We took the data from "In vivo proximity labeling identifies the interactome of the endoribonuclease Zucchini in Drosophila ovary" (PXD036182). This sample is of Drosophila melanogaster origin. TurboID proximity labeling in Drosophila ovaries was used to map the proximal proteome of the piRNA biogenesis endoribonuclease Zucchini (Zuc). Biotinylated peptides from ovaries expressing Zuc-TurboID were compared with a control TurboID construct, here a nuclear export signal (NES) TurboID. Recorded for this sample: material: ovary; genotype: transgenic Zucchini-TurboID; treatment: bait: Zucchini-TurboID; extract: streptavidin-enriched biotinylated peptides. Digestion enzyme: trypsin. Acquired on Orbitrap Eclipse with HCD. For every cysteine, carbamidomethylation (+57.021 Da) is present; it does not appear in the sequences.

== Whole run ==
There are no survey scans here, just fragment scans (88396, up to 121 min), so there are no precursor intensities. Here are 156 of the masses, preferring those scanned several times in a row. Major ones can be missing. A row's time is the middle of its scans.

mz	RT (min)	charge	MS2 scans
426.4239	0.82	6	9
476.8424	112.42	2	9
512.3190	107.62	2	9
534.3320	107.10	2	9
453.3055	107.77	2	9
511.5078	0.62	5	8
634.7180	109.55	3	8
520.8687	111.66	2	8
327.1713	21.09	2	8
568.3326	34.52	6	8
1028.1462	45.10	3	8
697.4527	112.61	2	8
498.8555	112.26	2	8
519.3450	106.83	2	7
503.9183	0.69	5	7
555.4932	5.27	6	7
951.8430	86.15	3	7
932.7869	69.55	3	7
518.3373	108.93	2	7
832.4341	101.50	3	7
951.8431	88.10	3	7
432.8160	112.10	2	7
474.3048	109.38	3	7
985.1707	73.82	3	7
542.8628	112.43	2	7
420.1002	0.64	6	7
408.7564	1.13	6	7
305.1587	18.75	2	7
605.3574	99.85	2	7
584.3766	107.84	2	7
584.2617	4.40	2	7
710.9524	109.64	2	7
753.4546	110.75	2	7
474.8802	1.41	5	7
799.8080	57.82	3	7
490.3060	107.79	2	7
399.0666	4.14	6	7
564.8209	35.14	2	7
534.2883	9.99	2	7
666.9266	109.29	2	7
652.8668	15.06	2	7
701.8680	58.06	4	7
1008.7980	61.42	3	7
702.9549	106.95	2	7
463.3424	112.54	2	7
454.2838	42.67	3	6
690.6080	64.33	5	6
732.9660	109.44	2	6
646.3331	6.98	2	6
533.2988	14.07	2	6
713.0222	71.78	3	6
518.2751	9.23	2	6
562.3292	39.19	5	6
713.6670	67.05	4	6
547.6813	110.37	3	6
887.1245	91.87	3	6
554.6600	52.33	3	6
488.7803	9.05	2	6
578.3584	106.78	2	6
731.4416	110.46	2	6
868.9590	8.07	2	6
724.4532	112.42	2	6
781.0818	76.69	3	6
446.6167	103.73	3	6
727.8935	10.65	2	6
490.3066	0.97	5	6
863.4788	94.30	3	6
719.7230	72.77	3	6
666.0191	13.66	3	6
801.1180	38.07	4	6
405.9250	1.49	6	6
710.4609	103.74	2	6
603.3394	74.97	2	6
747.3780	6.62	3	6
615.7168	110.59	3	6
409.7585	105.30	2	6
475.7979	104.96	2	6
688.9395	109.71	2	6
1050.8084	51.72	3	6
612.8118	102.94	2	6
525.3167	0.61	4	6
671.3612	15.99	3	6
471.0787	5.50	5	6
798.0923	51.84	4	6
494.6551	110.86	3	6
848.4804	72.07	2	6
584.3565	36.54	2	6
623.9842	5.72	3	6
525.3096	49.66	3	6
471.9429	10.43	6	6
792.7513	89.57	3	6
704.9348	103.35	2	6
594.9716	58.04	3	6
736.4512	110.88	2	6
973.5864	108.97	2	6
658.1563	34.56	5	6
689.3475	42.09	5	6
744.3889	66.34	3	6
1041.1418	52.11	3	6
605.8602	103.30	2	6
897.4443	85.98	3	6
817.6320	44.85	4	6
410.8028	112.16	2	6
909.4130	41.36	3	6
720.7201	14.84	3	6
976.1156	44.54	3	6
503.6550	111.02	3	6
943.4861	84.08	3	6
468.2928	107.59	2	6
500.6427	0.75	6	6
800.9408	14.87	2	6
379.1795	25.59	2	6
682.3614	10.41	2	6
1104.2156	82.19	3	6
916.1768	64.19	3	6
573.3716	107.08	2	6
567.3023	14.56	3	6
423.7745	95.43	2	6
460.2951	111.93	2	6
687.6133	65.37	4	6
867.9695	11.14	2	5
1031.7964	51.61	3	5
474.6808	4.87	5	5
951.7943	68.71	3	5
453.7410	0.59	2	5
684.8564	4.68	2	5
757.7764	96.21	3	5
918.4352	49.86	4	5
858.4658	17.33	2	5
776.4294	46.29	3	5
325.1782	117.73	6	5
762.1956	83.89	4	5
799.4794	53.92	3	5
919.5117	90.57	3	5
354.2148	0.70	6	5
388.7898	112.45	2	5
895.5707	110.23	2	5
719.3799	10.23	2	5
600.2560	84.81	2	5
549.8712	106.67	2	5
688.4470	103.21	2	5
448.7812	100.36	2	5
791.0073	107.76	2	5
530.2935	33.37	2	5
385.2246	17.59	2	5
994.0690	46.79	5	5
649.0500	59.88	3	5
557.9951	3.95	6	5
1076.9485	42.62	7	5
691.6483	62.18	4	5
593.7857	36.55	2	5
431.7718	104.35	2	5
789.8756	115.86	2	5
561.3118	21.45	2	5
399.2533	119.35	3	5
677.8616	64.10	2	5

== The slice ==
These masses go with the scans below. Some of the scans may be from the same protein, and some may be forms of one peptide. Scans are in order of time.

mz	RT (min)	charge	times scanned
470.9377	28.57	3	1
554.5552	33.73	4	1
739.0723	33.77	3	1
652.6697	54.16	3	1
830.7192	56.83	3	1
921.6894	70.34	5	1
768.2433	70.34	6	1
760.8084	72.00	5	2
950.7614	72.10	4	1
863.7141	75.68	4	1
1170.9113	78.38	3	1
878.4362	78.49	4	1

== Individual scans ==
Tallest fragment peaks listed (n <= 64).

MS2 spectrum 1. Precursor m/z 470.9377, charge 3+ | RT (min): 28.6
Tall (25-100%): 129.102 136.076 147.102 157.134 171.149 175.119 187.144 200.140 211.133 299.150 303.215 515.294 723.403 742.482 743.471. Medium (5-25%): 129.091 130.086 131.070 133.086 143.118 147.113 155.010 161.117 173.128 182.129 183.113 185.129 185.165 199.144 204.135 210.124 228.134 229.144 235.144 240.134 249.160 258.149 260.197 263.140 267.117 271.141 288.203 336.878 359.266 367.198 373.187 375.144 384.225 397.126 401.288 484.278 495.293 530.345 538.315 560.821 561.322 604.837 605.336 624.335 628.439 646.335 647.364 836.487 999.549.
Fragment matches: y1 = 147.11 | y2 = 204.14 | y3 = 367.20 | y4 = 495.29 | y5 = 624.34 | y6 = 723.40 | y7 = 836.49 | y8 = 999.55 | b2 = 185.13 | y1-H2O = 129.10 | y1-NH3 = 130.09 | y10-H2O 2+ = 604.84 | y10-NH3 2+ = 605.34 | a2 = 157.13 | imm. Y = 136.08
Shortlist:
1. AIQVYLVEKYGK (firm)
From: Glutathione S-transferase D1 (GstD1, P20432)

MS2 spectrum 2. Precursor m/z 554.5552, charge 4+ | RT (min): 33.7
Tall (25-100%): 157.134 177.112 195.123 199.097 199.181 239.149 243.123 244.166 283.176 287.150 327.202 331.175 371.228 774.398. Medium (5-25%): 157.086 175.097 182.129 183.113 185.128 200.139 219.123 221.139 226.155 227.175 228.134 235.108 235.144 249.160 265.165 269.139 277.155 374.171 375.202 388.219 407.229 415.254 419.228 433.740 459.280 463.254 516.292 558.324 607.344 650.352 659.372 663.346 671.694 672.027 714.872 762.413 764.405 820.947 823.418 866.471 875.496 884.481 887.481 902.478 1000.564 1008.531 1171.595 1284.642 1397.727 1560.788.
Relative to scan 1, the neutral mass is about 804.40 Da heavier. Recurring here: scan 1's b2. Moved by the same mass: scan 1's y2 to 1008.53 (y9 here), y3 to 1171.60 (y10 here).
Fragment matches: y2 = 244.17 | y3 = 407.23 | y5 = 607.34 | y7 = 823.42 | y9 = 1008.53 | y10 = 1171.60 | y11 2+ = 650.35 | y12 2+ = 714.87 | y13 2+ = 764.41 | y14 2+ = 820.95 | y15 2+ = 902.48 | b2 = 185.13 | y2-H2O = 226.16 | a2 = 157.13
Shortlist:
1. AIQVYLVEKYGKTDSLYPK (firm)
From: Glutathione S-transferase D1 (GstD1, P20432)

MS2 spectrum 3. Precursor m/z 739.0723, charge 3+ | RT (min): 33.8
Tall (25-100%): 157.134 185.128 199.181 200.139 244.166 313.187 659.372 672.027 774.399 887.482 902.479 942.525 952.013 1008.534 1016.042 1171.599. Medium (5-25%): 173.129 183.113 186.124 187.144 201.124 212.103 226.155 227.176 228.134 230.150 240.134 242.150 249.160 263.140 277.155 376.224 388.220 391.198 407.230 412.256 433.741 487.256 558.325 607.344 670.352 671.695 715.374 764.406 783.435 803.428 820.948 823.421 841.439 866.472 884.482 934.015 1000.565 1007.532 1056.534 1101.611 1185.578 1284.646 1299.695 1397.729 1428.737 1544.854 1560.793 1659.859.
Same neutral mass as scan 2, at another charge and at about the same time. Shared peaks include scan 2's y3, y5, y7, y9, y10, y13 2+, y14 2+ and y15 2+.
Fragment matches: y2 = 244.17 | y3 = 407.23 | y5 = 607.34 | y7 = 823.42 | y9 = 1008.53 | y10 = 1171.60 | y11 = 1299.70 | y12 = 1428.74 | y13 2+ = 764.41 | y14 2+ = 820.95 | y15 2+ = 902.48 | y16 2+ = 952.01 | y17 2+ = 1016.04 | b2 = 185.13 | b3 = 313.19 | b4 = 412.26 | y2-H2O = 226.16 | y17-NH3 2+ = 1007.53 | a2 = 157.13 | internal SL-CO = 173.13 | internal SL-H2O = 183.11 | internal GK = 186.12 | internal QV-CO = 200.14 | internal SL = 201.12 | internal QV = 228.13 | internal KT = 230.15 | internal IQ = 242.15 | internal YL-CO = 249.16 | internal VY = 263.14 | internal YL = 277.16 | internal VYL = 376.22 | internal QVY = 391.20
Shortlist:
1. AIQVYLVEKYGKTDSLYPK (firm)
From: Glutathione S-transferase D1 (GstD1, P20432)

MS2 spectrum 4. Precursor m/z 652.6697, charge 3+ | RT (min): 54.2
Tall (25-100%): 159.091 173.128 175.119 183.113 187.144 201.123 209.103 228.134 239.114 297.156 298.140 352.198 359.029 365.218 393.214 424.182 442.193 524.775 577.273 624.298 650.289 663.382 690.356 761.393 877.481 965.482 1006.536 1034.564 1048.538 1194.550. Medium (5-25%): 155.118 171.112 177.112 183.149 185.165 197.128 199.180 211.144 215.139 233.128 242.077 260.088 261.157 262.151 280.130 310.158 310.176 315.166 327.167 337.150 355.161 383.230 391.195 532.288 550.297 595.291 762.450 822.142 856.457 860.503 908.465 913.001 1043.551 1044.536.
Fragment matches: y1 = 175.12 | y2 = 262.15 | y3 = 391.20 | y4 = 577.27 | y5 = 690.36 | y6 = 761.39 | y7 = 908.47 | y8 = 965.48 | y10 = 1194.55 | b2 = 239.11 | b3 = 352.20 | b5 = 550.30 | b6 = 663.38 | b7 = 762.45 | b8 = 877.48 | b10 = 1048.54 | b10 2+ = 524.78 | b5-H2O = 532.29 | imm. W = 159.09
Shortlist:
1. HTIPTLVDNGFALWESR (fair)
2. HTIPTLVDNGFAIWESR (speculative)
From: Glutathione S-transferase D1 (GstD1, P20432) (or a close relative)

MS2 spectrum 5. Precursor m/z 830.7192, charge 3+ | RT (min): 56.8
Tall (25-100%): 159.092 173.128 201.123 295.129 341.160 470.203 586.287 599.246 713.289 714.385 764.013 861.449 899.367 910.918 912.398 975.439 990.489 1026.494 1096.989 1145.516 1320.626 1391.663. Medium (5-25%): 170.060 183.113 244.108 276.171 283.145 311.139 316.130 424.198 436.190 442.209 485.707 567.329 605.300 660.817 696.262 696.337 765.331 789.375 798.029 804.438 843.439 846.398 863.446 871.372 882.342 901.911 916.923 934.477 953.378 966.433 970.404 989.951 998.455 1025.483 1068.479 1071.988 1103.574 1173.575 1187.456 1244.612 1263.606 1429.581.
Fragment matches: y2 = 295.13 | y4 = 586.29 | y5 = 714.39 | y6 = 861.45 | y7 = 990.49 | y8 = 1103.57 | y9 = 1263.61 | y10 = 1320.63 | y10 2+ = 660.82 | y11 = 1391.66 | y11 2+ = 696.34 | y12 2+ = 789.38 | y13 2+ = 846.40 | y14 2+ = 910.92 | y15 2+ = 975.44 | y16 2+ = 1068.48 | y17 2+ = 1096.99 | y18 2+ = 1145.52 | y18 3+ = 764.01 | b2 = 201.12 | y6-H2O = 843.44 | y14-H2O 2+ = 901.91 | y15-H2O 2+ = 966.43 | b2-H2O = 183.11 | a2 = 173.13 | internal GW = 244.11 | internal FK = 276.17 | internal YF-CO = 283.15 | internal YF = 311.14 | internal WE = 316.13 | internal PGW = 341.16 | internal TPGW = 442.21 | internal PGWE = 470.20 | internal FKKY = 567.33 | internal PGWEE = 599.25 | internal PGWEEN = 713.29 | imm. W = 159.09
Shortlist:
1. VTPGWEENWAGCLEFKKYFE (firm)
From: Glutathione S-transferase D1 (GstD1, P20432)

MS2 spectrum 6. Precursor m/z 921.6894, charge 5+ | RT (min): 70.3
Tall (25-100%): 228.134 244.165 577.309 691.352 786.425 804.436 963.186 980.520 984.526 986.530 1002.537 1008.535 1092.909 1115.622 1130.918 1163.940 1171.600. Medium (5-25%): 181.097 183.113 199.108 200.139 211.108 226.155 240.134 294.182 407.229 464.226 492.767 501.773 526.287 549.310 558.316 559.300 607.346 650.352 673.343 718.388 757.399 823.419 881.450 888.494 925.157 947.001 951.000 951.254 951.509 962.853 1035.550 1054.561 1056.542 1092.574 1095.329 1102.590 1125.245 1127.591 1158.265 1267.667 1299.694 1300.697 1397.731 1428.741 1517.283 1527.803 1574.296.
Compared with scan 3, the neutral mass is about 2389.22 Da heavier. Shared peaks include that scan's y2, y3, y5, y7, y9, y10, y11 and y12.
Fragment matches: y2 = 244.17 | y3 = 407.23 | y5 = 607.35 | y7 = 823.42 | y8 = 951.51 | y9 = 1008.54 | y10 = 1171.60 | y11 = 1299.69 | y11 2+ = 650.35 | y12 = 1428.74 | y13 = 1527.80 | y23 3+ = 925.16 | y24 3+ = 962.85 | y25 3+ = 986.53 | y26 3+ = 1035.55 | y27 3+ = 1054.56 | y28 3+ = 1092.57 | y29 3+ = 1130.92 | y30 3+ = 1163.94 | y33 3+ = 1267.67 | b2 = 228.13 | b6 = 691.35 | b7 = 804.44 | b9 = 1002.54 | b9 2+ = 501.77 | b10 = 1115.62 | b10 2+ = 558.32 | b29 3+ = 1102.59 | y2-H2O = 226.16 | b2-NH3 = 211.11 | b6-H2O = 673.34 | b7-H2O = 786.43 | b9-H2O = 984.53 | b9-H2O 2+ = 492.77 | b10-H2O 2+ = 549.31 | a2 = 200.14 | internal PT-H2O = 181.10 | internal PT = 199.11 | internal PQHT = 464.23 | internal PTLVD = 526.29 | internal PQHTI = 577.31 | y24 3+ M+1 = 963.19 | y28 3+ M+1 = 1092.91 | y11 M+1 = 1300.70
Shortlist:
1. INPQHTIPTLVDNGFALWESRAIQVYLVEKYGKTDSLYPK (firm)
From: Glutathione S-transferase D1 (GstD1, P20432)

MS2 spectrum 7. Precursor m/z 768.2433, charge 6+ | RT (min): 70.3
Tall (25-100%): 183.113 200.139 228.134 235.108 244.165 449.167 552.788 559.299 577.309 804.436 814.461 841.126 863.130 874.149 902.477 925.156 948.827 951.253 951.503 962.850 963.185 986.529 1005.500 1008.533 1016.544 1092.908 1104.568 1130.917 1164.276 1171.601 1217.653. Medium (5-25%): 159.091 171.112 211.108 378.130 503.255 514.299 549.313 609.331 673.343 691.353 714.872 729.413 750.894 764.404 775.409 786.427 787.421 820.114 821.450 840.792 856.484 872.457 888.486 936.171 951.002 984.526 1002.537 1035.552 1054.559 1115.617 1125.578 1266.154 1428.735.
Same neutral mass as scan 6, in a different charge state and at about the same time. Shared peaks include that scan's y10, y12, y23 3+, y24 3+, y25 3+, y26 3+, y27 3+ and y29 3+.
Fragment matches: y2 = 244.17 | y9 = 1008.53 | y10 = 1171.60 | y12 = 1428.74 | y12 2+ = 714.87 | y13 2+ = 764.40 | y15 2+ = 902.48 | y21 3+ = 820.11 | y22 3+ = 863.13 | y23 3+ = 925.16 | y24 3+ = 962.85 | y25 3+ = 986.53 | y26 3+ = 1035.55 | y27 3+ = 1054.56 | y29 3+ = 1130.92 | b2 = 228.13 | b6 = 691.35 | b7 = 804.44 | b9 = 1002.54 | b10 = 1115.62 | b14 2+ = 750.89 | b2-NH3 = 211.11 | b6-H2O = 673.34 | b7-H2O = 786.43 | b9-H2O = 984.53 | b10-H2O 2+ = 549.31 | a2 = 200.14 | internal PQHTI = 577.31 | imm. W = 159.09 | y24 3+ M+1 = 963.19
Shortlist:
1. INPQHTIPTLVDNGFALWESRAIQVYLVEKYGKTDSLYPK (firm)
From: Glutathione S-transferase D1 (GstD1, P20432)

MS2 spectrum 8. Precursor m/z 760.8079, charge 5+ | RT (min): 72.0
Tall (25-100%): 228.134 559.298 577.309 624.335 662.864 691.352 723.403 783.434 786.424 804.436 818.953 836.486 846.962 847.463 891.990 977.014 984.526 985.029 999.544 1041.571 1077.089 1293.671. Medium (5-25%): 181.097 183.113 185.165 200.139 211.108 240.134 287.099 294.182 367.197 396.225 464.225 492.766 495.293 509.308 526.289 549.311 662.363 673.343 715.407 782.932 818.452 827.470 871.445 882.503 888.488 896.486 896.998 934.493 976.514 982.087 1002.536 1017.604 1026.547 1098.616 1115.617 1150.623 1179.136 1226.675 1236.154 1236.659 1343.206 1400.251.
Relative to scan 6, this peptide measures about 804.41 Da lighter. Recurring here: scan 6's b2, b6, b7, b9 and b10. Moved by the same mass, divided by the ion's charge: scan 6's y10 to 367.20 (y3 here), y11 to 495.29 (y4 here), y12 to 624.34 (y5 here), y13 to 723.40 (y6 here), y27 3+ to 786.42 (y20 3+ here).
Fragment matches: y3 = 367.20 | y4 = 495.29 | y5 = 624.34 | y6 = 723.40 | y7 = 836.49 | y8 = 999.54 | y9 = 1098.62 | y10 = 1226.68 | y14 2+ = 827.47 | y15 2+ = 891.99 | y16 2+ = 985.03 | y17 2+ = 1041.57 | y18 2+ = 1077.09 | y19 2+ = 1150.62 | y20 2+ = 1179.14 | y20 3+ = 786.42 | y21 2+ = 1236.15 | y22 2+ = 1293.67 | y23 2+ = 1343.21 | b2 = 228.13 | b6 = 691.35 | b7 = 804.44 | b9 = 1002.54 | b10 = 1115.62 | b25 3+ = 934.49 | b27 3+ = 1026.55 | y14-NH3 2+ = 818.95 | y16-NH3 2+ = 976.51 | b2-NH3 = 211.11 | b6-H2O = 673.34 | b9-H2O = 984.53 | b9-H2O 2+ = 492.77 | b10-H2O 2+ = 549.31 | a2 = 200.14 | internal DNG = 287.10 | internal PQHT = 464.23 | internal PTLVD = 526.29 | internal PQHTI = 577.31 | y16-NH3 2+ M+1 = 977.01 | y21 2+ M+1 = 1236.66
Shortlist:
1. INPQHTIPTLVDNGFALWESRAIQVYLVEKYGK (firm)
From: Glutathione S-transferase D1 (GstD1, P20432)

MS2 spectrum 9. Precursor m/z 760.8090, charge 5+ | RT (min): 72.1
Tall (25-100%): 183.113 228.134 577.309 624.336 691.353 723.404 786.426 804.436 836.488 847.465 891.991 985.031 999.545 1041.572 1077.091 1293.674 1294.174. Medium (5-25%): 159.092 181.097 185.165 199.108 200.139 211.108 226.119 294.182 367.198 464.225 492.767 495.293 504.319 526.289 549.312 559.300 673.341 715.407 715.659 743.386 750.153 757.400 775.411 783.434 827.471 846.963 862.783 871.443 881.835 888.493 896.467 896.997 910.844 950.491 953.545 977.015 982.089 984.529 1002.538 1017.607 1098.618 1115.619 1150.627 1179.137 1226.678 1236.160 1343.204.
Same precursor as scan 8 and at about the same time. Shared peaks include that scan's y17 2+, y18 2+, y19 2+, y20 2+, y20 3+, y21 2+, y22 2+ and y23 2+.
Fragment matches: y3 = 367.20 | y4 = 495.29 | y5 = 624.34 | y6 = 723.40 | y7 = 836.49 | y8 = 999.55 | y9 = 1098.62 | y10 = 1226.68 | y14 2+ = 827.47 | y15 2+ = 891.99 | y16 2+ = 985.03 | y17 2+ = 1041.57 | y18 2+ = 1077.09 | y19 2+ = 1150.63 | y20 2+ = 1179.14 | y20 3+ = 786.43 | y21 2+ = 1236.16 | y22 2+ = 1293.67 | y22 3+ = 862.78 | y23 2+ = 1343.20 | b2 = 228.13 | b6 = 691.35 | b7 = 804.44 | b9 = 1002.54 | b10 = 1115.62 | b2-NH3 = 211.11 | b6-H2O = 673.34 | b9-H2O = 984.53 | b9-H2O 2+ = 492.77 | b10-H2O 2+ = 549.31 | a2 = 200.14 | prec-NH3 5+ = 757.40 | internal PT-H2O = 181.10 | internal PT = 199.11 | internal PQ = 226.12 | internal PQHT = 464.23 | internal PTLVD = 526.29 | internal PQHTI = 577.31 | imm. W = 159.09 | y22 2+ M+1 = 1294.17
Shortlist:
1. INPQHTIPTLVDNGFALWESRAIQVYLVEKYGK (firm)
From: Glutathione S-transferase D1 (GstD1, P20432)

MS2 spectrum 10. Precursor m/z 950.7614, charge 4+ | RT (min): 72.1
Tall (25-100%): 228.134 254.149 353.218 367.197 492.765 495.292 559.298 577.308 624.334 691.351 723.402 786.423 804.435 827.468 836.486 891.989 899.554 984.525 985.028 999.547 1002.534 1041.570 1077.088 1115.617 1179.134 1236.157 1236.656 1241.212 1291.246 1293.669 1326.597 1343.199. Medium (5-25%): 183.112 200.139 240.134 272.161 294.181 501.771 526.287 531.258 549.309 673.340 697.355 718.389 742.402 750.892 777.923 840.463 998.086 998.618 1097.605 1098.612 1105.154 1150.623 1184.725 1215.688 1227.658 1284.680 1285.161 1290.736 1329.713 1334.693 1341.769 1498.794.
The same neutral mass as scan 9, at another charge and at about the same time. Shared peaks include that scan's y17 2+, y18 2+, y19 2+, y20 2+, y20 3+, y21 2+, y22 2+ and y23 2+.
Fragment matches: y3 = 367.20 | y4 = 495.29 | y5 = 624.33 | y6 = 723.40 | y7 = 836.49 | y8 = 999.55 | y9 = 1098.61 | y14 2+ = 827.47 | y15 2+ = 891.99 | y16 2+ = 985.03 | y17 2+ = 1041.57 | y18 2+ = 1077.09 | y18 3+ = 718.39 | y19 2+ = 1150.62 | y20 2+ = 1179.13 | y20 3+ = 786.42 | y21 2+ = 1236.16 | y22 2+ = 1293.67 | y23 2+ = 1343.20 | y26 2+ = 1498.79 | b2 = 228.13 | b6 = 691.35 | b7 = 804.44 | b9 = 1002.53 | b9 2+ = 501.77 | b10 = 1115.62 | b12 = 1329.71 | b14 2+ = 750.89 | y22-NH3 2+ = 1285.16 | y23-NH3 2+ = 1334.69 | b6-H2O = 673.34 | b9-H2O = 984.53 | b9-H2O 2+ = 492.77 | b10-H2O = 1097.61 | b10-H2O 2+ = 549.31 | a2 = 200.14 | internal PTLVD = 526.29 | internal PQHTI = 577.31 | y21 2+ M+1 = 1236.66
Shortlist:
1. INPQHTIPTLVDNGFALWESRAIQVYLVEKYGK (firm)
From: Glutathione S-transferase D1 (GstD1, P20432)

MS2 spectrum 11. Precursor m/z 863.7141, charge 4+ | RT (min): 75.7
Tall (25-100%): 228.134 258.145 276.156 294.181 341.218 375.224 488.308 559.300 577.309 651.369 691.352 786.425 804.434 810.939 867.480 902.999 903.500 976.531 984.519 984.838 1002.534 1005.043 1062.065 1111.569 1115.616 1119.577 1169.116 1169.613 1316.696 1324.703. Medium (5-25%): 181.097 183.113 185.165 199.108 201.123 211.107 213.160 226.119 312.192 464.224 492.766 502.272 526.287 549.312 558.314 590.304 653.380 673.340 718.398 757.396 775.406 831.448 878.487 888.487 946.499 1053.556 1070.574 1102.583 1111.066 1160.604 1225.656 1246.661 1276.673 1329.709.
Against scan 8, the neutral mass is about 348.18 Da lighter. Shared peaks include that scan's b2, b6, b7, b9 and b10. Moved by the same mass: that scan's y5 to 276.16 (y2 here), y6 to 375.22 (y3 here), y7 to 488.31 (y4 here), y8 to 651.37 (y5 here), y10 to 878.49 (y7 here).
Fragment matches: y2 = 276.16 | y3 = 375.22 | y4 = 488.31 | y5 = 651.37 | y7 = 878.49 | y11 2+ = 653.38 | y13 2+ = 810.94 | y14 2+ = 867.48 | y15 2+ = 903.00 | y16 2+ = 976.53 | y17 2+ = 1005.04 | y18 2+ = 1062.07 | y19 2+ = 1119.58 | y20 2+ = 1169.12 | y21 2+ = 1225.66 | y23 2+ = 1324.70 | b2 = 228.13 | b5 = 590.30 | b6 = 691.35 | b7 = 804.43 | b9 = 1002.53 | b10 = 1115.62 | b10 2+ = 558.31 | b12 = 1329.71 | b29 3+ = 1102.58 | y2-H2O = 258.15 | y18-NH3 2+ = 1053.56 | y19-NH3 2+ = 1111.07 | y20-NH3 2+ = 1160.60 | b2-NH3 = 211.11 | b6-H2O = 673.34 | b7-H2O = 786.43 | b9-H2O = 984.52 | b9-H2O 2+ = 492.77 | b10-H2O 2+ = 549.31 | internal PT-H2O = 181.10 | internal LV-CO = 185.17 | internal PT = 199.11 | internal LV = 213.16 | internal PQ = 226.12 | internal TIP-H2O = 294.18 | internal TIP = 312.19 | internal IQV = 341.22 | internal PQHT = 464.22 | internal PTLVD = 526.29 | internal PQHTI = 577.31 | y15 2+ M+1 = 903.50 | y19-NH3 2+ M+1 = 1111.57 | y20 2+ M+1 = 1169.61
Shortlist:
1. INPQHTIPTLVDNGFALWESRAIQVYLVEK (firm)
From: Glutathione S-transferase D1 (GstD1, P20432)

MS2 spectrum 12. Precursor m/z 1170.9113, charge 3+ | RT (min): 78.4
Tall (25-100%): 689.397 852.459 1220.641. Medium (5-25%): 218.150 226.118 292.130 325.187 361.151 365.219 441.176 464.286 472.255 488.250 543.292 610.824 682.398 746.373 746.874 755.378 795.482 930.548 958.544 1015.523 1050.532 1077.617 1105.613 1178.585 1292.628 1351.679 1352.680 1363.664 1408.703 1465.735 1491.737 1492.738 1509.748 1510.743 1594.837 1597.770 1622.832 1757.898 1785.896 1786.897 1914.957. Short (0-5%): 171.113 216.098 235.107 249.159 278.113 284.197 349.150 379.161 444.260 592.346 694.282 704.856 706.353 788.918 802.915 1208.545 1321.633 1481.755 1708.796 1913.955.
Fragment matches: y2 = 218.15 | y3 = 365.22 | y4 = 464.29 | y5 = 592.35 | y6 = 689.40 | y7 = 852.46 | y8 = 1015.52 | y9 = 1178.59 | y10 = 1292.63 | y11 = 1363.66 | y12 = 1510.74 | y13 = 1597.77 | b2 = 171.11 | b3 = 284.20 | b6 = 682.40 | b7 = 795.48 | b8 = 958.54 | b9 = 1105.61 | b10 = 1220.64 | b10 2+ = 610.82 | b11 = 1351.68 | b12 = 1408.70 | b12 2+ = 704.86 | b13 = 1509.75 | b13 2+ = 755.38 | b14 = 1622.83 | b15 = 1785.90 | b16 = 1913.96 | y14-NH3 = 1708.80 | b13-H2O = 1491.74 | b13-H2O 2+ = 746.37 | b14-H2O 2+ = 802.92 | a8 = 930.55 | a9 = 1077.62 | a13 = 1481.76 | a14 = 1594.84 | a15 = 1757.90 | internal QS = 216.10 | internal PQ = 226.12 | internal SF = 235.11 | internal NY = 278.11 | internal YQ = 292.13 | internal PQV = 325.19 | internal ANY = 349.15 | internal YQS-H2O = 361.15 | internal YQS = 379.16 | internal NYY = 441.18 | internal PQVF = 472.26 | internal YPQV = 488.25 | internal PQVFA = 543.29 | b13-H2O 2+ M+1 = 746.87 | b11 M+1 = 1352.68 | b13-H2O M+1 = 1492.74 | b15 M+1 = 1786.90 | b16 M+1 = 1914.96
Shortlist:
1. AVINQRLYFDMGTLYQSFANYYYPQVFAK (firm)
From: Glutathione S-transferase D1 (GstD1, P20432)

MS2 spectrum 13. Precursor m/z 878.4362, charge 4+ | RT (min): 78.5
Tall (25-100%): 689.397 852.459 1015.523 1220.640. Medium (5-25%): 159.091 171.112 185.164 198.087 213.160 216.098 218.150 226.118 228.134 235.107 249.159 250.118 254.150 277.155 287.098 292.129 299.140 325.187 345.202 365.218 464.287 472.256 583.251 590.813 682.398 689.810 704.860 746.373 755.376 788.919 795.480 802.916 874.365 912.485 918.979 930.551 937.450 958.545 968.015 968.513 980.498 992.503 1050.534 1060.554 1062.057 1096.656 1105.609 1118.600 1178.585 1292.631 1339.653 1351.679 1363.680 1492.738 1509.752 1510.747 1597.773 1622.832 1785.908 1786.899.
The same neutral mass as scan 12, at another charge and at about the same time. The peaks in common include that scan's y4, y6, y7, y8, y9, y10, y12 and y13.
Fragment matches: y2 = 218.15 | y3 = 365.22 | y4 = 464.29 | y6 = 689.40 | y6 2+ = 345.20 | y7 = 852.46 | y8 = 1015.52 | y9 = 1178.59 | y10 = 1292.63 | y12 = 1510.75 | y13 = 1597.77 | b2 = 171.11 | b6 = 682.40 | b7 = 795.48 | b8 = 958.55 | b9 = 1105.61 | b10 = 1220.64 | b11 = 1351.68 | b12 2+ = 704.86 | b13 = 1509.75 | b13 2+ = 755.38 | b14 = 1622.83 | b15 = 1785.91 | b13-H2O 2+ = 746.37 | b14-H2O 2+ = 802.92 | a8 = 930.55 | internal VI-CO = 185.16 | internal QS-H2O = 198.09 | internal VI = 213.16 | internal QS = 216.10 | internal PQ = 226.12 | internal IN = 228.13 | internal SF = 235.11 | internal LY-CO = 249.16 | internal LY = 277.16 | internal YQ = 292.13 | internal PQV = 325.19 | internal PQVF = 472.26 | b15 M+1 = 1786.90
Shortlist:
1. AVINQRLYFDMGTLYQSFANYYYPQVFAK (firm)
From: Glutathione S-transferase D1 (GstD1, P20432)

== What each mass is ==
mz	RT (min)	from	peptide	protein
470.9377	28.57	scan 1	AIQVYLVEKYGK	GstD1
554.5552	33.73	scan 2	AIQVYLVEKYGKTDSLYPK	GstD1
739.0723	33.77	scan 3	AIQVYLVEKYGKTDSLYPK	GstD1
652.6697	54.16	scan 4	HTIPTLVDNGFALWESR (I or L uncertain)	GstD1 (or a close relative)
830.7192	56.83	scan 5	VTPGWEENWAGCLEFKKYFE	GstD1
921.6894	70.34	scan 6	INPQHTIPTLVDNGFALWESRAIQVYLVEKYGKTDSLYPK	GstD1
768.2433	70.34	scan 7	INPQHTIPTLVDNGFALWESRAIQVYLVEKYGKTDSLYPK	GstD1
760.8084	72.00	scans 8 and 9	INPQHTIPTLVDNGFALWESRAIQVYLVEKYGK	GstD1
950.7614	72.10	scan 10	INPQHTIPTLVDNGFALWESRAIQVYLVEKYGK	GstD1
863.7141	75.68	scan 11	INPQHTIPTLVDNGFALWESRAIQVYLVEK	GstD1
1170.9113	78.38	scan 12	AVINQRLYFDMGTLYQSFANYYYPQVFAK	GstD1
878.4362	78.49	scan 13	AVINQRLYFDMGTLYQSFANYYYPQVFAK	GstD1

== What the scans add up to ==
- Scans 1, 2, 3, 4, 5, 6, 7, 8, 9, 10, 11, 12 and 13: 8 peptides of Glutathione S-transferase D1 (GstD1, P20432). These scans cover residues 47-86, 92-120 and 190-209 of its 209 residues. 1 of the peptides could also come from a close relative.